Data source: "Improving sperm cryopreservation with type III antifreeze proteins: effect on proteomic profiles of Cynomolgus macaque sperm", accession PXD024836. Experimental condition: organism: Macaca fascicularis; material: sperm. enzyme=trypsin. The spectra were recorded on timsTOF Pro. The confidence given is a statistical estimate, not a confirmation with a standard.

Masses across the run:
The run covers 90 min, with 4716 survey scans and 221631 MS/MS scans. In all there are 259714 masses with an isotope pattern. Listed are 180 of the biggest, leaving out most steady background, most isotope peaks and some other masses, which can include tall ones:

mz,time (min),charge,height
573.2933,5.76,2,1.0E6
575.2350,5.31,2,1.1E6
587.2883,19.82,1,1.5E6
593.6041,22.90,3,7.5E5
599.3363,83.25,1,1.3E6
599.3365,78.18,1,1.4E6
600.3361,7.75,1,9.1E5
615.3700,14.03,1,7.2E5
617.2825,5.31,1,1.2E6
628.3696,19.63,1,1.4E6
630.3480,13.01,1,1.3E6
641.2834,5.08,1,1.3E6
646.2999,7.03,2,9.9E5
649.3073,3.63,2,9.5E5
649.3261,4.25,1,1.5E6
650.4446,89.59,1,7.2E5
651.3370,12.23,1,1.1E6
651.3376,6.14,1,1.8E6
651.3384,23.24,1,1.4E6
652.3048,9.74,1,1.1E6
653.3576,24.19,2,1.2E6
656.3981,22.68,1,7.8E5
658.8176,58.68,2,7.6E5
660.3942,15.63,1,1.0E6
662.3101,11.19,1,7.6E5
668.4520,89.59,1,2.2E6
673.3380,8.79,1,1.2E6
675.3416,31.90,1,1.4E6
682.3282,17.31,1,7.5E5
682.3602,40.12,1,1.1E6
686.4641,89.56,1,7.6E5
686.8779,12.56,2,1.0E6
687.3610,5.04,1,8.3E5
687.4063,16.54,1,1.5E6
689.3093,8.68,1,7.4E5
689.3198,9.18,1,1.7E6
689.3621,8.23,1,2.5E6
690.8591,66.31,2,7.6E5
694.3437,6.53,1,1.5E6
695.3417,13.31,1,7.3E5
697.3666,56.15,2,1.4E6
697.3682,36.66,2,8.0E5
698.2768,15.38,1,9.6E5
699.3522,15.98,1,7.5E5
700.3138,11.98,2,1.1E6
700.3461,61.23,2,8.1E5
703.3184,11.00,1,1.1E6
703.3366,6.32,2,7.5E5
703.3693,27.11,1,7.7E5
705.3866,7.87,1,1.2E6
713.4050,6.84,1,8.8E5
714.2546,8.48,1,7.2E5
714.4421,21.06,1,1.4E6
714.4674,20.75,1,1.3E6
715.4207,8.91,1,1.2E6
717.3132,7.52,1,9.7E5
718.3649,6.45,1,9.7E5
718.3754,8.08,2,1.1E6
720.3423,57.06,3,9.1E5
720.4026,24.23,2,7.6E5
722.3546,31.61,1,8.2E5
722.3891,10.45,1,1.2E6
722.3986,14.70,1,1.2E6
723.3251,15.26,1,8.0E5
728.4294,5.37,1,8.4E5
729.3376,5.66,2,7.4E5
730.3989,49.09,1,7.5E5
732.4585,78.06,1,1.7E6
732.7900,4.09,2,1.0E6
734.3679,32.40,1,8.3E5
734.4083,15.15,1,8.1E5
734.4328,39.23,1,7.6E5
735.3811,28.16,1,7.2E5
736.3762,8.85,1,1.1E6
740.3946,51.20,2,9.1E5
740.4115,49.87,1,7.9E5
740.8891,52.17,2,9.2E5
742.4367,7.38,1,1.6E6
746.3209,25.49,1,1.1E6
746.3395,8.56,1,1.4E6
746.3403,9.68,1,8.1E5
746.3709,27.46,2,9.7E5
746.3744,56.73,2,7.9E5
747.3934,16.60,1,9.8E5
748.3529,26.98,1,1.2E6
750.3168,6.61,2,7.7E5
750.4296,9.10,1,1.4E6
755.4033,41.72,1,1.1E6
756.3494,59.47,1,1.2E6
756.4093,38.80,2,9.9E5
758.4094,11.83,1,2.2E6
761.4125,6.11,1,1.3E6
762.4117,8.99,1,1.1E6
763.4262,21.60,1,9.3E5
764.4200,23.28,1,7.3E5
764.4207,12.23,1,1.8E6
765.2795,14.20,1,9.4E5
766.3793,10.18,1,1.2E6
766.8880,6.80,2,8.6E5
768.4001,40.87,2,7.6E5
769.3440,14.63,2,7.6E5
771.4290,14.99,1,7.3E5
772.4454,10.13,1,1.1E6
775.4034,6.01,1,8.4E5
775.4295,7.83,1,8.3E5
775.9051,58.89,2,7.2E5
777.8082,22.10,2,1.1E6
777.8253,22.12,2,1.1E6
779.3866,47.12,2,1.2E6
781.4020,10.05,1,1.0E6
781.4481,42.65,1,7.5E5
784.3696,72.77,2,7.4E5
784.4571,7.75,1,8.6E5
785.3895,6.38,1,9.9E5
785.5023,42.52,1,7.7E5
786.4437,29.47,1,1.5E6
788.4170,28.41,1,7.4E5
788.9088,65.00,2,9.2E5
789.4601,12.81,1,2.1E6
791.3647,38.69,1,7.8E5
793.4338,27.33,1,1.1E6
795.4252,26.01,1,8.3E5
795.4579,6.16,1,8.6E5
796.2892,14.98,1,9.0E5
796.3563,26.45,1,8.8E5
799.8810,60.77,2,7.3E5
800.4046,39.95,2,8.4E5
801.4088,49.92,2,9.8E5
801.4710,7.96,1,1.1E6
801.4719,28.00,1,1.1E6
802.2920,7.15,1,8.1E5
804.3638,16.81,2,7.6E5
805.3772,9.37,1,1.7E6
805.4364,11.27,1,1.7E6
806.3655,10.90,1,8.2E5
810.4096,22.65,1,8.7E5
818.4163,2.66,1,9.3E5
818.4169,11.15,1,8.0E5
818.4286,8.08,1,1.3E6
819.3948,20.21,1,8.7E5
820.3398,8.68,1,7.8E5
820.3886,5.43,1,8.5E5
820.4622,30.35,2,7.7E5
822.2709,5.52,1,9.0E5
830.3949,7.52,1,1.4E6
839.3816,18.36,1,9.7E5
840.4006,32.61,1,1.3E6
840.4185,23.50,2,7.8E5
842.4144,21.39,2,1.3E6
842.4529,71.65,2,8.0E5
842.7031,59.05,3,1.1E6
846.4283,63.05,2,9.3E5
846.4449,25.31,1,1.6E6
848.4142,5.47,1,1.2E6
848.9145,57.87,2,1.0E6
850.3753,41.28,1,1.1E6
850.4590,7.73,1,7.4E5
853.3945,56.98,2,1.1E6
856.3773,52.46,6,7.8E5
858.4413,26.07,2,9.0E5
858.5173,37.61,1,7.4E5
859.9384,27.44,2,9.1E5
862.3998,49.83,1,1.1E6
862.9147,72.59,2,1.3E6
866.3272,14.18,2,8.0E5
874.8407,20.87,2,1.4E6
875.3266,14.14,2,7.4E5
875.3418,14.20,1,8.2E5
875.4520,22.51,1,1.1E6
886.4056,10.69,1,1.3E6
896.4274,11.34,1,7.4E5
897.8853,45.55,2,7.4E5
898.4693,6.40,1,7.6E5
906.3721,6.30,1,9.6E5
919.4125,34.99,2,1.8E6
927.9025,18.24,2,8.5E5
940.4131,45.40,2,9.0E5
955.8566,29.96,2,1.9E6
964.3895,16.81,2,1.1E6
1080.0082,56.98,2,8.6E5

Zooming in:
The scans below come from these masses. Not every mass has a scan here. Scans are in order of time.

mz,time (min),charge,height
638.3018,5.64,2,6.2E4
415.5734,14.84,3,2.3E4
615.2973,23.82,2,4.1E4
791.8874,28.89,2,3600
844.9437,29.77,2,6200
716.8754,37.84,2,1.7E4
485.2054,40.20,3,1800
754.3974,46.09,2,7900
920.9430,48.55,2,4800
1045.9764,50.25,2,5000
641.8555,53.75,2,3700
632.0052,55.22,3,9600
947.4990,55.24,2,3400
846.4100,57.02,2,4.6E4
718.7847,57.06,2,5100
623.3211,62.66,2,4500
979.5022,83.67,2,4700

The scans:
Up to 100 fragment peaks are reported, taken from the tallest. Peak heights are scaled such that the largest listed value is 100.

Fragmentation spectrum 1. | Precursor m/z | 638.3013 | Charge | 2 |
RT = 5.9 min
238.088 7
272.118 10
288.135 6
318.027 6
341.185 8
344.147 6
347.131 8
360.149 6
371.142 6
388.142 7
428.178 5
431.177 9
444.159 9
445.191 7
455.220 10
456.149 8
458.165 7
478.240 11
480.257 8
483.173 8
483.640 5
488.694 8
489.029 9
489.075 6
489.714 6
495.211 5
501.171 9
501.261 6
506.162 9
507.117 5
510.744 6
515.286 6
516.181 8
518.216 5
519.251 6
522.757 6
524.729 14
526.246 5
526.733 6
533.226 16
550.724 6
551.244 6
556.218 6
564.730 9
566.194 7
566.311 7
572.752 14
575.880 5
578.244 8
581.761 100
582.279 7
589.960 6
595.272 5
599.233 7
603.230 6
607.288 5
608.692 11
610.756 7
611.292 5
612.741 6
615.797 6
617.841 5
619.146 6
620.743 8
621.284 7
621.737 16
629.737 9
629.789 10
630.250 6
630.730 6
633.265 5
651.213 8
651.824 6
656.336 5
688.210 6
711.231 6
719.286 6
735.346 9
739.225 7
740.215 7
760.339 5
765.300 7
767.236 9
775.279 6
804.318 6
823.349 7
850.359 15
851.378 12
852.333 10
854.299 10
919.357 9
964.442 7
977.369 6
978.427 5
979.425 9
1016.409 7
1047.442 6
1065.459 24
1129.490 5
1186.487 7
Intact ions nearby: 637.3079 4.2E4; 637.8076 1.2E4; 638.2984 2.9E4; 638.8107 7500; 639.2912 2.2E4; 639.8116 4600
Top candidate: IPSQDQEHGHK
Conf.: confident, 99%
Peak annotations:
y8++: 489.714
y10-H2O++: 572.752
y10++: 581.761
y5+: 607.288
precursor-NH3++: 629.789
y6+: 735.346
y8+: 978.427
y9-H2O+: 1047.442
y9+: 1065.459
b10+: 1129.490

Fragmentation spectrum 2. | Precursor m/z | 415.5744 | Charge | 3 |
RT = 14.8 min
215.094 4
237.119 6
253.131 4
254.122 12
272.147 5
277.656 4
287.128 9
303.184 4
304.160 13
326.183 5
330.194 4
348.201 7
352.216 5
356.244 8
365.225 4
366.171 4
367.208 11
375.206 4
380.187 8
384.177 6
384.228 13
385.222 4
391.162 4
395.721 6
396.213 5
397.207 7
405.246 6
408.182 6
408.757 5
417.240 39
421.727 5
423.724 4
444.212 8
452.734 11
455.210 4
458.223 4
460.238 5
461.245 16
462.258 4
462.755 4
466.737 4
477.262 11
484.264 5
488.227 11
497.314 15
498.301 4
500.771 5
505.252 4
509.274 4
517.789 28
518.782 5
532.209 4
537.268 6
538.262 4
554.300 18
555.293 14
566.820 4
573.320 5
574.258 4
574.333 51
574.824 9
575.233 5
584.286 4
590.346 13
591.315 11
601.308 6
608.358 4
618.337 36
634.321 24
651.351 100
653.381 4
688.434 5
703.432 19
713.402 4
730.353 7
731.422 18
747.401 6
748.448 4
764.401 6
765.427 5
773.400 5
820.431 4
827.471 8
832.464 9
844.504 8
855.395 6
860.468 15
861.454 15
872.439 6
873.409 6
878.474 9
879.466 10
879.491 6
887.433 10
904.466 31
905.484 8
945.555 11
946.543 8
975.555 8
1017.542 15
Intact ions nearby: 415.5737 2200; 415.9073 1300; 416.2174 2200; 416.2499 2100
Top candidate: PLINRPHLER
Conf.: confident, 99%
Peak annotations:
y4++: 277.656
y2-NH3+: 287.128
y2+: 304.160
y5++: 326.183
PHL internal: 348.201
HLE internal: 380.187
y6-NH3++: 395.721
y3+: 417.240
y7-NH3++: 452.734
y7++: 461.245
LINR internal: 497.314
y8-NH3++: 509.274
y8++: 517.789
y4-NH3+: 537.268
y4+: 554.300
y9++: 574.333
y5-NH3+: 634.321
y5+: 651.351
y7-NH3+: 904.466
y8-NH3+: 1017.542

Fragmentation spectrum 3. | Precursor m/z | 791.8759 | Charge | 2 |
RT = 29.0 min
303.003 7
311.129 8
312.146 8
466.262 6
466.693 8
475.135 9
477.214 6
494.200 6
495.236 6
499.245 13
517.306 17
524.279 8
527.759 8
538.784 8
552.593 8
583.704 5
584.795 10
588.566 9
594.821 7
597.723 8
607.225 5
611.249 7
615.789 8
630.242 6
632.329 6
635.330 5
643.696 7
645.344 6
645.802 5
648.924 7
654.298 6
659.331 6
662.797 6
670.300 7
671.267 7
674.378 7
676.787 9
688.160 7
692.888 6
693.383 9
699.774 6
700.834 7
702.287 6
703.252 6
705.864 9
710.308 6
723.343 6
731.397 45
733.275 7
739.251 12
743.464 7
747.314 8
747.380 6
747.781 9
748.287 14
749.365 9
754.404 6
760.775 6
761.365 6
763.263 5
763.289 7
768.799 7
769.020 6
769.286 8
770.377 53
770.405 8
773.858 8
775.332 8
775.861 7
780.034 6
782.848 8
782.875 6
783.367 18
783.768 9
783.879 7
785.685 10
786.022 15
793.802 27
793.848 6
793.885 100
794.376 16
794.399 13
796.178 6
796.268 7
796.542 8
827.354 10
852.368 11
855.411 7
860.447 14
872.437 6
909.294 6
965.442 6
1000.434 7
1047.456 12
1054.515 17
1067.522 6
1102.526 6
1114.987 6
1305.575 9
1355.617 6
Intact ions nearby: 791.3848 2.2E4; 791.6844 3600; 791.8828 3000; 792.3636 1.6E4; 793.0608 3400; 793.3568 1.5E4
Top candidate: no peptide assigned

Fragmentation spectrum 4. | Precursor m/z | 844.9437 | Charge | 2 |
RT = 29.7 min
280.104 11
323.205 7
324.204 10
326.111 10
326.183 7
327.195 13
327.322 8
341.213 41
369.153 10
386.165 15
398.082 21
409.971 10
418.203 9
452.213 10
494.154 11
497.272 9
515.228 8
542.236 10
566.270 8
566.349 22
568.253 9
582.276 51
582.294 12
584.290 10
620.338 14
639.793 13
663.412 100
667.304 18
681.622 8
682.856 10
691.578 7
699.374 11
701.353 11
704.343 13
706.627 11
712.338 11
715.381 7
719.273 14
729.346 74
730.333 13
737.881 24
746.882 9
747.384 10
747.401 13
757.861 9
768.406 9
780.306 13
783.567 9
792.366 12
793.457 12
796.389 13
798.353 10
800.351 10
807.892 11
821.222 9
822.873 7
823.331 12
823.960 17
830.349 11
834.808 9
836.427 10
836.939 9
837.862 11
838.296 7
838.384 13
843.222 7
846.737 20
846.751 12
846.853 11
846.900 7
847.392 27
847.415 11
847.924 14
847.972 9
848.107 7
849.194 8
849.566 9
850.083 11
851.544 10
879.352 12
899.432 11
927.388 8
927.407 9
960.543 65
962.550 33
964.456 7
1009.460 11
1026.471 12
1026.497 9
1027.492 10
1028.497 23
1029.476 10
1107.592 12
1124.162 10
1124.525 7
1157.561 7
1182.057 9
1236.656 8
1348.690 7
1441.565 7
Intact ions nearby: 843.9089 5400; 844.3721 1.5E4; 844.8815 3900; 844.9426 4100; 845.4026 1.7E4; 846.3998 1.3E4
Top candidate: PVQQEFPAEPPKPPK
Conf.: confident, 99%
Peak annotations:
y3-H2O+: 323.205
y3+: 341.213
QQE internal: 386.165
b5+: 582.294
PAEPPK internal: 620.338
y6+: 663.412
y12++: 682.856
a6+: 701.353
b6-NH3+: 712.338
b6+: 729.346
y13-H2O++: 737.881
y13++: 746.882
y13++ 13C: 747.384
precursor-NH3++: 836.427
y9+: 960.543
b9-NH3+: 1009.460
b9+: 1026.497
b9+ 13C: 1027.492
y10+: 1107.592
y11+: 1236.656
b12+: 1348.690

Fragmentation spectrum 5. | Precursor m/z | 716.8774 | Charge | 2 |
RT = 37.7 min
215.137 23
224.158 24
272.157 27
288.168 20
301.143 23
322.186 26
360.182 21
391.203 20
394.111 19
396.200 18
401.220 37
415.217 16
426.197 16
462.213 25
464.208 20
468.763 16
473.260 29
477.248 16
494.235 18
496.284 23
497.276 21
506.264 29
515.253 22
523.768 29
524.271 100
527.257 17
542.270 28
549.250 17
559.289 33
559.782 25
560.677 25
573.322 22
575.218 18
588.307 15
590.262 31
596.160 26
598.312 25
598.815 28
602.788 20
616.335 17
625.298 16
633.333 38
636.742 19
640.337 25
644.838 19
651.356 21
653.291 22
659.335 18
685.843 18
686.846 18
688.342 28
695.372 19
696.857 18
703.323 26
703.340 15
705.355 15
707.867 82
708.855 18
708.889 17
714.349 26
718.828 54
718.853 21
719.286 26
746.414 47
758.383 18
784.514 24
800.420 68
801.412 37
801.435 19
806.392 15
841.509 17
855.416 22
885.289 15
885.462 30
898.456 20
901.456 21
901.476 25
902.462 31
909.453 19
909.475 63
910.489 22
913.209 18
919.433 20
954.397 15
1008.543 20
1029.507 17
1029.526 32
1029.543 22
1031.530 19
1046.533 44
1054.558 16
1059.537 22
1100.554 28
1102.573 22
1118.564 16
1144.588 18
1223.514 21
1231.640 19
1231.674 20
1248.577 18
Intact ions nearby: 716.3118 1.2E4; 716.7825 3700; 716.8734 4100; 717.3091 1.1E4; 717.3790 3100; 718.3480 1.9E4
Top candidate: TTLAHYITQAWK
Conf.: confident, 99%
Peak annotations:
LAH internal: 322.186
a5+: 496.284
b5-H2O+: 506.264
y4-NH3+: 515.253
y8++: 523.768
b5+: 524.271
b10-NH3++: 542.270
y9++: 559.289
y5+: 633.333
precursor-H2O++: 707.867
y6+: 746.414
b7+: 800.420
b8+: 901.476
y7+: 909.475
y8-NH3+: 1029.507
b9+: 1029.543
y8+: 1046.533
b10+: 1100.554

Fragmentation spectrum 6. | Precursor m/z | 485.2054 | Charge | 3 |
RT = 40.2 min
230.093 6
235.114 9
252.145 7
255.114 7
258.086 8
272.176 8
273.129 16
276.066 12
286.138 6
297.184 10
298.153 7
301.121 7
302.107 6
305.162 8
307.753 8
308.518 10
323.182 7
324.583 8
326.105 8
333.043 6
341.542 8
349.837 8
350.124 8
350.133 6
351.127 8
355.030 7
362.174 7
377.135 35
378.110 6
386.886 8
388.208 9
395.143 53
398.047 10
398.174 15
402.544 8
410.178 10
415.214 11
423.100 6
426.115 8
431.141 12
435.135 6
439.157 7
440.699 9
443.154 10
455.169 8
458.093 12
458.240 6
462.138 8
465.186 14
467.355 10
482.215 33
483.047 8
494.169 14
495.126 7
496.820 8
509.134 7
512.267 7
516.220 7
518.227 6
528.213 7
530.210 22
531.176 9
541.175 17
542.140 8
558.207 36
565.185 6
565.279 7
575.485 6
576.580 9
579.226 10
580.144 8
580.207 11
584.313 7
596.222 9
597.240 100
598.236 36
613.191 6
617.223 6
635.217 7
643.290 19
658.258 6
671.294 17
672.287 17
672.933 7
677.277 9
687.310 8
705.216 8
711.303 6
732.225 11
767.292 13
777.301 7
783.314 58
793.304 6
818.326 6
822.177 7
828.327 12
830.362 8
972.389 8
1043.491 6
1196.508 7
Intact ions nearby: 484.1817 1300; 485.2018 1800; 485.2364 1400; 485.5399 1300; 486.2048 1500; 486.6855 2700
Top candidate: C(+57.02)PHYLWDC(+57.02)FR
Conf.: confident, 99%
Peak annotations:
a2+: 230.093
b2+: 258.086
y2-NH3+: 305.162
b3-H2O+: 377.135
b3+: 395.143
PHY internal: 398.174
WDC(+57.02) internal: 462.138
y3-NH3+: 465.186
y3+: 482.215
a4+: 530.210
b4+: 558.207
y4-H2O+: 579.226
y4-NH3+: 580.207
y4+: 597.240
a5+: 643.290
b5+: 671.294
y5+: 783.314
b7+: 972.389
y8+: 1196.508

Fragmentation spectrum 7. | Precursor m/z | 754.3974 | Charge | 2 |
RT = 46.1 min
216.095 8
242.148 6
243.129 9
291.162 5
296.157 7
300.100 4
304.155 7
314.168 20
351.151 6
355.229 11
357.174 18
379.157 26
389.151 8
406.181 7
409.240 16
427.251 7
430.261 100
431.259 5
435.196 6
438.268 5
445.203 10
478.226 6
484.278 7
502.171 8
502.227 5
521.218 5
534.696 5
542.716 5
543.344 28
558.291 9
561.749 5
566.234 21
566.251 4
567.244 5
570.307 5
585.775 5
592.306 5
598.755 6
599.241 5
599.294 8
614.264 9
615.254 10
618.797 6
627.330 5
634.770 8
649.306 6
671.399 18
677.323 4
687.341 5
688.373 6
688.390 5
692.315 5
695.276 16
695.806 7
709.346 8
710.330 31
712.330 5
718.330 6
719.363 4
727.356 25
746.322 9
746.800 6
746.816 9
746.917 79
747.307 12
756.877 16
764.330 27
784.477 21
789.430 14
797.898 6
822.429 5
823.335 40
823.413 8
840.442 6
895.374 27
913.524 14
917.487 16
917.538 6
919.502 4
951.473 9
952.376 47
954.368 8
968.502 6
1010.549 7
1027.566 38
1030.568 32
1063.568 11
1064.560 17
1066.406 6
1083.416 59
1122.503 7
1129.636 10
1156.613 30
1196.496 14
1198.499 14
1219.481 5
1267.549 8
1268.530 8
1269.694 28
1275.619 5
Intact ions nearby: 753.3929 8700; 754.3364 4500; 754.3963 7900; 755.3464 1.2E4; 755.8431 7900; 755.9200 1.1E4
Top candidate: TNYVLQTEELVAK
Conf.: probable, 85%
Peak annotations:
b2+: 216.095
b3+: 379.157
b4+: 478.226
y6+: 688.390
b6+: 719.363
y7+: 789.430
y8+: 917.487
y9+: 1030.568
y10+: 1129.636

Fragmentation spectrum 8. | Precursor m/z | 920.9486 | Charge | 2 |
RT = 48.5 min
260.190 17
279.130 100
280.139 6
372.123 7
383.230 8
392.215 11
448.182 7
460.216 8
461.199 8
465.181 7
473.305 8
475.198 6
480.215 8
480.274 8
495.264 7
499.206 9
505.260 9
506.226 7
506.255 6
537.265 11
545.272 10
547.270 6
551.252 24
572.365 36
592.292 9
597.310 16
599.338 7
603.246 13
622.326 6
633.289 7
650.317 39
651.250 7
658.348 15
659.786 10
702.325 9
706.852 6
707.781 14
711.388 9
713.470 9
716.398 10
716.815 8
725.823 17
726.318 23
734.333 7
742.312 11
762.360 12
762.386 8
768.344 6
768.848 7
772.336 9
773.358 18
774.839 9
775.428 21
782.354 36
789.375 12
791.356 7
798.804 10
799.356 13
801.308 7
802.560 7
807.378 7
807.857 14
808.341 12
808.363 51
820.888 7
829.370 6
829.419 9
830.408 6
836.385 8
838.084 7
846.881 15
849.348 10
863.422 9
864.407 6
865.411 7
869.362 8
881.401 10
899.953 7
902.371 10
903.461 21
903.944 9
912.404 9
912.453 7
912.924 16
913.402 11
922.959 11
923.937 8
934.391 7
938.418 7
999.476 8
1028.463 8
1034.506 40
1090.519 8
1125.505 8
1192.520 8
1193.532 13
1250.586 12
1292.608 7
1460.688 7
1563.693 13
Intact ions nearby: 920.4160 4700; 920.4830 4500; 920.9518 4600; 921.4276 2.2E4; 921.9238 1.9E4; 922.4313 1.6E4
Top candidate: ILYDSSQMESDVNVLK
Conf.: probable, 90%
Peak annotations:
y2+: 260.190
y4+: 473.305
b4+: 505.260
y5+: 572.365
b5+: 592.292
b7-H2O+: 789.375
y14-NH3++: 799.356
b7+: 807.378
y14++: 807.857
y15++: 864.407
y8+: 903.461
b8+: 938.418
y9+: 1034.506
b14-H2O+: 1563.693

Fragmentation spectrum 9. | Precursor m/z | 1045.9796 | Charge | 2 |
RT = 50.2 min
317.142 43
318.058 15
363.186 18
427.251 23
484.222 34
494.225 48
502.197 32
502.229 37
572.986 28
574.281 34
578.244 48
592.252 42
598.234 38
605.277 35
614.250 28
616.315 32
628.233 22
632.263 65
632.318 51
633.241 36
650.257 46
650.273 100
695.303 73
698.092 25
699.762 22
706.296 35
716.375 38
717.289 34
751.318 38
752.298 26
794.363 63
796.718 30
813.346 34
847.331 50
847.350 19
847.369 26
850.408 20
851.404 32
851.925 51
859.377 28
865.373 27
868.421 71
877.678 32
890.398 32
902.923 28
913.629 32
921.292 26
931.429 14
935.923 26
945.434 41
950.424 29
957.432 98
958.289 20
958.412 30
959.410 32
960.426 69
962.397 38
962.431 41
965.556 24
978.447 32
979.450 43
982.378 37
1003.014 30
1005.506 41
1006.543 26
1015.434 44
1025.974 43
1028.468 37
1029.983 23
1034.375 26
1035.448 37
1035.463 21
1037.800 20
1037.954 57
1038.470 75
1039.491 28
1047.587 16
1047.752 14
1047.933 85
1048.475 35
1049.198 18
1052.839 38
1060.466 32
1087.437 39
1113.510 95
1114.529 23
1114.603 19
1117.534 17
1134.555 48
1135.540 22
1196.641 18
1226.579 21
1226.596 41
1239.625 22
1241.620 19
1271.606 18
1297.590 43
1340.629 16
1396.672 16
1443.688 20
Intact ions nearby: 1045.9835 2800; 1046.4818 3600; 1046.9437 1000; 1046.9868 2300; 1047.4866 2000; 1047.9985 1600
Top candidate: TTSTQMTNIGVYVSNMTDK
Conf.: confident, 99%
Peak annotations:
STQ internal: 317.142
y3+: 363.186
y4+: 494.225
y11-NH3++: 605.277
b6-H2O+: 632.263
b6-NH3+: 633.241
b6+: 650.273
y6+: 695.303
b7+: 751.318
y7+: 794.363
b8-H2O+: 847.369
b8+: 865.373
y17-H2O++: 935.923
y8+: 957.432
b9-H2O+: 960.426
b9+: 978.447
b10+: 1035.463
y9-H2O+: 1038.470
y9-NH3+: 1039.491
y10+: 1113.510
b11-NH3+: 1117.534
b11+: 1134.555
y11+: 1226.596
b12+: 1297.590
y12+: 1340.629
b13+: 1396.672

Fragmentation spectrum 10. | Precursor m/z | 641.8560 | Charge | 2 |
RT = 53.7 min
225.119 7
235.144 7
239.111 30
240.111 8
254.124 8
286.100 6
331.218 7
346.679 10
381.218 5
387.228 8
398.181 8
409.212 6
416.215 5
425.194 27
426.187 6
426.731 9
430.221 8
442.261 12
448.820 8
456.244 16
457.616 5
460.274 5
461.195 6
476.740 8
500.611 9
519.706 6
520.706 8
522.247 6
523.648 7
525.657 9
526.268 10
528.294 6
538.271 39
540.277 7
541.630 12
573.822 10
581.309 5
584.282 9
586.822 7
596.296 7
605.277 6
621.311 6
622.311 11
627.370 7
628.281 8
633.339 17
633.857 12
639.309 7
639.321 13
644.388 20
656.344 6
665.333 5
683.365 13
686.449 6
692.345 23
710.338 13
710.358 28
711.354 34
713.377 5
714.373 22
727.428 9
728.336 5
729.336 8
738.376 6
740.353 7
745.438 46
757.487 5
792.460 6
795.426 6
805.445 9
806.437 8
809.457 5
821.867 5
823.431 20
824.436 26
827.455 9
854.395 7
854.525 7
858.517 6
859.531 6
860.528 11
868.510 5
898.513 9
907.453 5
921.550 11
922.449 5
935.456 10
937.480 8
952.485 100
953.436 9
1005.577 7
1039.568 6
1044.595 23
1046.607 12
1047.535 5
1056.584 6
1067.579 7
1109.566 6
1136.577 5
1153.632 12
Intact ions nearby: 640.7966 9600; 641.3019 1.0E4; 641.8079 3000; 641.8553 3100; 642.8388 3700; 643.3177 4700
Top candidate: none found

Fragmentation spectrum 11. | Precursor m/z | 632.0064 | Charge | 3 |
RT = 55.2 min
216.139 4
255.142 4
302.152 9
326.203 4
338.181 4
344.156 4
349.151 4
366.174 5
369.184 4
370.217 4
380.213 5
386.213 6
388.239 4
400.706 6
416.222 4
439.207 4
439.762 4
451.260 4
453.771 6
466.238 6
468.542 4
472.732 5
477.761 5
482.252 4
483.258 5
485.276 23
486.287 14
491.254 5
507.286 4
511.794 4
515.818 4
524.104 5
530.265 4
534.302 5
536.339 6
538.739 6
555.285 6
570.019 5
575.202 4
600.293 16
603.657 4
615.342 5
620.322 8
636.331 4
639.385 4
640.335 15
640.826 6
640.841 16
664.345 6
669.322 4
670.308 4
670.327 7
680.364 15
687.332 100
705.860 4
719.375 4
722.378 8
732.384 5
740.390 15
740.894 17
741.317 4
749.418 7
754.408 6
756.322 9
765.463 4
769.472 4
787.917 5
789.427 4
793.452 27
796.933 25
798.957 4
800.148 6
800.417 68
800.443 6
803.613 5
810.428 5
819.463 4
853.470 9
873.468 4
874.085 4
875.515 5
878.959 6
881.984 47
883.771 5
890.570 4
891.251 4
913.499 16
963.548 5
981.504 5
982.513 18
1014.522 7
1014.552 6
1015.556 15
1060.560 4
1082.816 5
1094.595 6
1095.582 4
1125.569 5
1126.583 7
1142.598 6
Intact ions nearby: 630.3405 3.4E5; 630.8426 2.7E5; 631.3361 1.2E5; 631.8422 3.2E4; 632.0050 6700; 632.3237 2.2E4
Top candidate: MGLLSLHQTILSDVNPR
Conf.: confident, 99%
Peak annotations:
y2-NH3+: 255.142
b3+: 302.152
SLH internal: 338.181
y3-NH3+: 369.184
y3+: 386.213
y7++: 400.706
LSLH internal: 451.260
SLHQ internal: 466.238
b9-H2O++: 482.252
y4+: 485.276
b9++: 491.254
y5+: 600.293
b6+: 615.342
y11++: 640.335
y11++ 13C: 640.841
y6-H2O+: 669.322
y6-NH3+: 670.308
y6+: 687.332
y13++: 740.390
y13++ 13C: 740.894
y14-H2O++: 787.917
y14++: 796.933
y7+: 800.417
y15++: 853.470
y16-NH3++: 873.468
y16++: 881.984
y8+: 913.499
b9+: 981.504
y9+: 1014.552
b10+: 1094.595
y10-NH3+: 1125.569
y10+: 1142.598

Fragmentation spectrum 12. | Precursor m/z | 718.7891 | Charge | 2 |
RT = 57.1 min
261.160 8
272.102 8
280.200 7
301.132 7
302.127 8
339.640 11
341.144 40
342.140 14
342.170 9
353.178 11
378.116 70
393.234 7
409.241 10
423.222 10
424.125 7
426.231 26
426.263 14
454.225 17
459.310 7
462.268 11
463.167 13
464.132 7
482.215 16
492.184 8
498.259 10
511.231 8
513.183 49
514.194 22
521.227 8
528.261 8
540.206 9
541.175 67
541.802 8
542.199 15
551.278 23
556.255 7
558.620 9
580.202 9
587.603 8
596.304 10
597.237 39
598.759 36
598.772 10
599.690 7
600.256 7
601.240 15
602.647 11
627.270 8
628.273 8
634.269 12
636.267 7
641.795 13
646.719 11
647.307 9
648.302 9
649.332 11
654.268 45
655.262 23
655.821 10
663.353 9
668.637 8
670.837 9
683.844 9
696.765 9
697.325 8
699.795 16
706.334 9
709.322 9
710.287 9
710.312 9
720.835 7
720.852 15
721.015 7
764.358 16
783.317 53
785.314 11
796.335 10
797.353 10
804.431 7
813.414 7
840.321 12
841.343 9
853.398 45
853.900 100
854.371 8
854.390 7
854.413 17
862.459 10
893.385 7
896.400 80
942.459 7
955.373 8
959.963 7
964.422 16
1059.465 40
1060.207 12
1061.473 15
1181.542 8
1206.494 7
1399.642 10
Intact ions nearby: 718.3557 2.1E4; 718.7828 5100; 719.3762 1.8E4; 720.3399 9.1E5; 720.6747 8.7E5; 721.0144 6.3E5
Relative to scan 6, this peptide measures about 17.03 Da lighter. Recurring here: scan 6's y3+, y4+ and y5+. Moved by the same mass: scan 6's b3+ to 378.116, b4+ to 541.175, b5+ to 654.268, b7+ to 955.373.
Top candidate: C(+39.99)PHYLWDC(+57.02)FR
Conf.: likely, 75%
Peak annotations:
b3+: 378.116
y3+: 482.215
y7-H2O++: 521.227
b4+: 541.175
y4+: 597.237
y8++: 598.772
b5-H2O+: 636.267
b5+: 654.268
precursor-NH3++: 710.287
y5+: 783.317
y6+: 896.400
b7+: 955.373
y7+: 1059.465

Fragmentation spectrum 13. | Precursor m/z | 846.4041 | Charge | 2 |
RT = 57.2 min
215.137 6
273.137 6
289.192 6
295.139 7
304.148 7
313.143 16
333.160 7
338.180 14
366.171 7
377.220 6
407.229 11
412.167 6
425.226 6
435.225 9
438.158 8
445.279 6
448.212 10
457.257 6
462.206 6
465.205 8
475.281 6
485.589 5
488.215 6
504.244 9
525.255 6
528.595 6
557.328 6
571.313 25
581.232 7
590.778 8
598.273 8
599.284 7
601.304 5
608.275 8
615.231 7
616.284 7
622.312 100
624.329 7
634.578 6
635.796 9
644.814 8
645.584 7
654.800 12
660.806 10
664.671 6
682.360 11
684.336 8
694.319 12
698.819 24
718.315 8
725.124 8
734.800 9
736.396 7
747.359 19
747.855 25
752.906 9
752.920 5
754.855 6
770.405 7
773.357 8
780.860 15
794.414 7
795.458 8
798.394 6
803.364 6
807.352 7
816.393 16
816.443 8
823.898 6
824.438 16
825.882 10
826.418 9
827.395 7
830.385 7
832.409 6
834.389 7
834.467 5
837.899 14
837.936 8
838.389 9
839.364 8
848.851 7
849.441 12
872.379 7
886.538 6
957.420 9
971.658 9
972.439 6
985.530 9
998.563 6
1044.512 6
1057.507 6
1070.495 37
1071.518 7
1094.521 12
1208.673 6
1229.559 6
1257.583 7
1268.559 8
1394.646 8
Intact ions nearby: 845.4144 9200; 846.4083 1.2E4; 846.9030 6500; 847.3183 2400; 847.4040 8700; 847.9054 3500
Top candidate: PTVHYNMGGIPTNYK
Conf.: confident, 99%
Peak annotations:
TVH internal: 338.180
y8++: 425.226
y5+: 622.312
b6-H2O+: 694.319
y13++: 747.359
y13++ 13C: 747.855
b14++: 773.357
y8-NH3+: 832.409
precursor-NH3++: 837.899
y8+: 849.441
b9+: 957.420
b10+: 1070.495
y10+: 1094.521
y11+: 1257.583
y12+: 1394.646

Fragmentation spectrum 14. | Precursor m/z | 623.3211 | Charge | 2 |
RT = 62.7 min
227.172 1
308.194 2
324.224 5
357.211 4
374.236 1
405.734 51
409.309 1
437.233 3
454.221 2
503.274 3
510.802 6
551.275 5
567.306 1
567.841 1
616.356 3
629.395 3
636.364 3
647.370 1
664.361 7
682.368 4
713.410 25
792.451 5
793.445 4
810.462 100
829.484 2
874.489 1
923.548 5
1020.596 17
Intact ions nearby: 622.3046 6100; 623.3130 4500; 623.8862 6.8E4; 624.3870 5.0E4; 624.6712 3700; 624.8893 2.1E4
Top candidate: DLDC(+57.02)LLQQLK
Conf.: possible, 60%
Peak annotations:
y5+: 629.395

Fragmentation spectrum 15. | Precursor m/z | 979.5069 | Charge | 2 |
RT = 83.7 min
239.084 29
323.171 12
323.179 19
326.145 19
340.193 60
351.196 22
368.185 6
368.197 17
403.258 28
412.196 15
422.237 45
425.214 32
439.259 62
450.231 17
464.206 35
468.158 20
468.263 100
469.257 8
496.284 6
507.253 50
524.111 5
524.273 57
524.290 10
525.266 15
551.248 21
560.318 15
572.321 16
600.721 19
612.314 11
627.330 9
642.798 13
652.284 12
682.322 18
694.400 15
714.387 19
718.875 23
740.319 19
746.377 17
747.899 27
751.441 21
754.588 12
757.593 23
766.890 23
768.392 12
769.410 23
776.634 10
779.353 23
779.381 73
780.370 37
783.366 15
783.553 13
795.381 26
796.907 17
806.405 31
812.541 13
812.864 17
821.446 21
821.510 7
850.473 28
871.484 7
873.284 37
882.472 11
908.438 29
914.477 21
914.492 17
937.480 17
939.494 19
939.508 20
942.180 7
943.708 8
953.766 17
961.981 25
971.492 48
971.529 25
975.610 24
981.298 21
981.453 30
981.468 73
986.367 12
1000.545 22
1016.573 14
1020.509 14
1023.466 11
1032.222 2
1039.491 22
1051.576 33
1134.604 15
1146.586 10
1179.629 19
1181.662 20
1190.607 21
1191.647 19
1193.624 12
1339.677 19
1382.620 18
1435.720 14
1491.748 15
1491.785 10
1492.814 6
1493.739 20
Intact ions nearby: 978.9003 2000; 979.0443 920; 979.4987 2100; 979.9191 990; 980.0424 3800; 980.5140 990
Top candidate: GPNVVGPFGLLQPFADAMK
Conf.: probable, 90%
Peak annotations:
a4+: 340.193
b4+: 368.197
b5-NH3+: 450.231
y4+: 464.206
a6+: 496.284
b6-NH3+: 507.253
b6+: 524.290
y6+: 682.322
y14++: 746.377
b8+: 768.392
y7+: 779.381
y9+: 1020.509
b11+: 1051.576
b12+: 1179.629
y11+: 1190.607
y14+: 1491.748

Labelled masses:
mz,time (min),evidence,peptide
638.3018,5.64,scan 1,IPSQDQEHGHK
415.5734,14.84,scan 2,PLINRPHLER
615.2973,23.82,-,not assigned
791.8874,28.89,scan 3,not assigned
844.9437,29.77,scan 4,PVQQEFPAEPPKPPK
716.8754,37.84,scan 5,TTLAHYITQAWK
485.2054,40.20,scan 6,C(+57.02)PHYLWDC(+57.02)FR
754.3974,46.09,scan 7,TNYVLQTEELVAK
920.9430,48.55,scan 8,ILYDSSQMESDVNVLK
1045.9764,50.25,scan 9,TTSTQMTNIGVYVSNMTDK
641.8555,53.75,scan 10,not assigned
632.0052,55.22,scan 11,MGLLSLHQTILSDVNPR
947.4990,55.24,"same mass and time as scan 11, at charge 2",MGLLSLHQTILSDVNPR
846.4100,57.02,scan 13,PTVHYNMGGIPTNYK
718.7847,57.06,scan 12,C(+39.99)PHYLWDC(+57.02)FR (uncertain)
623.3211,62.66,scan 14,DLDC(+57.02)LLQQLK (uncertain)
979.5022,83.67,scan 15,GPNVVGPFGLLQPFADAMK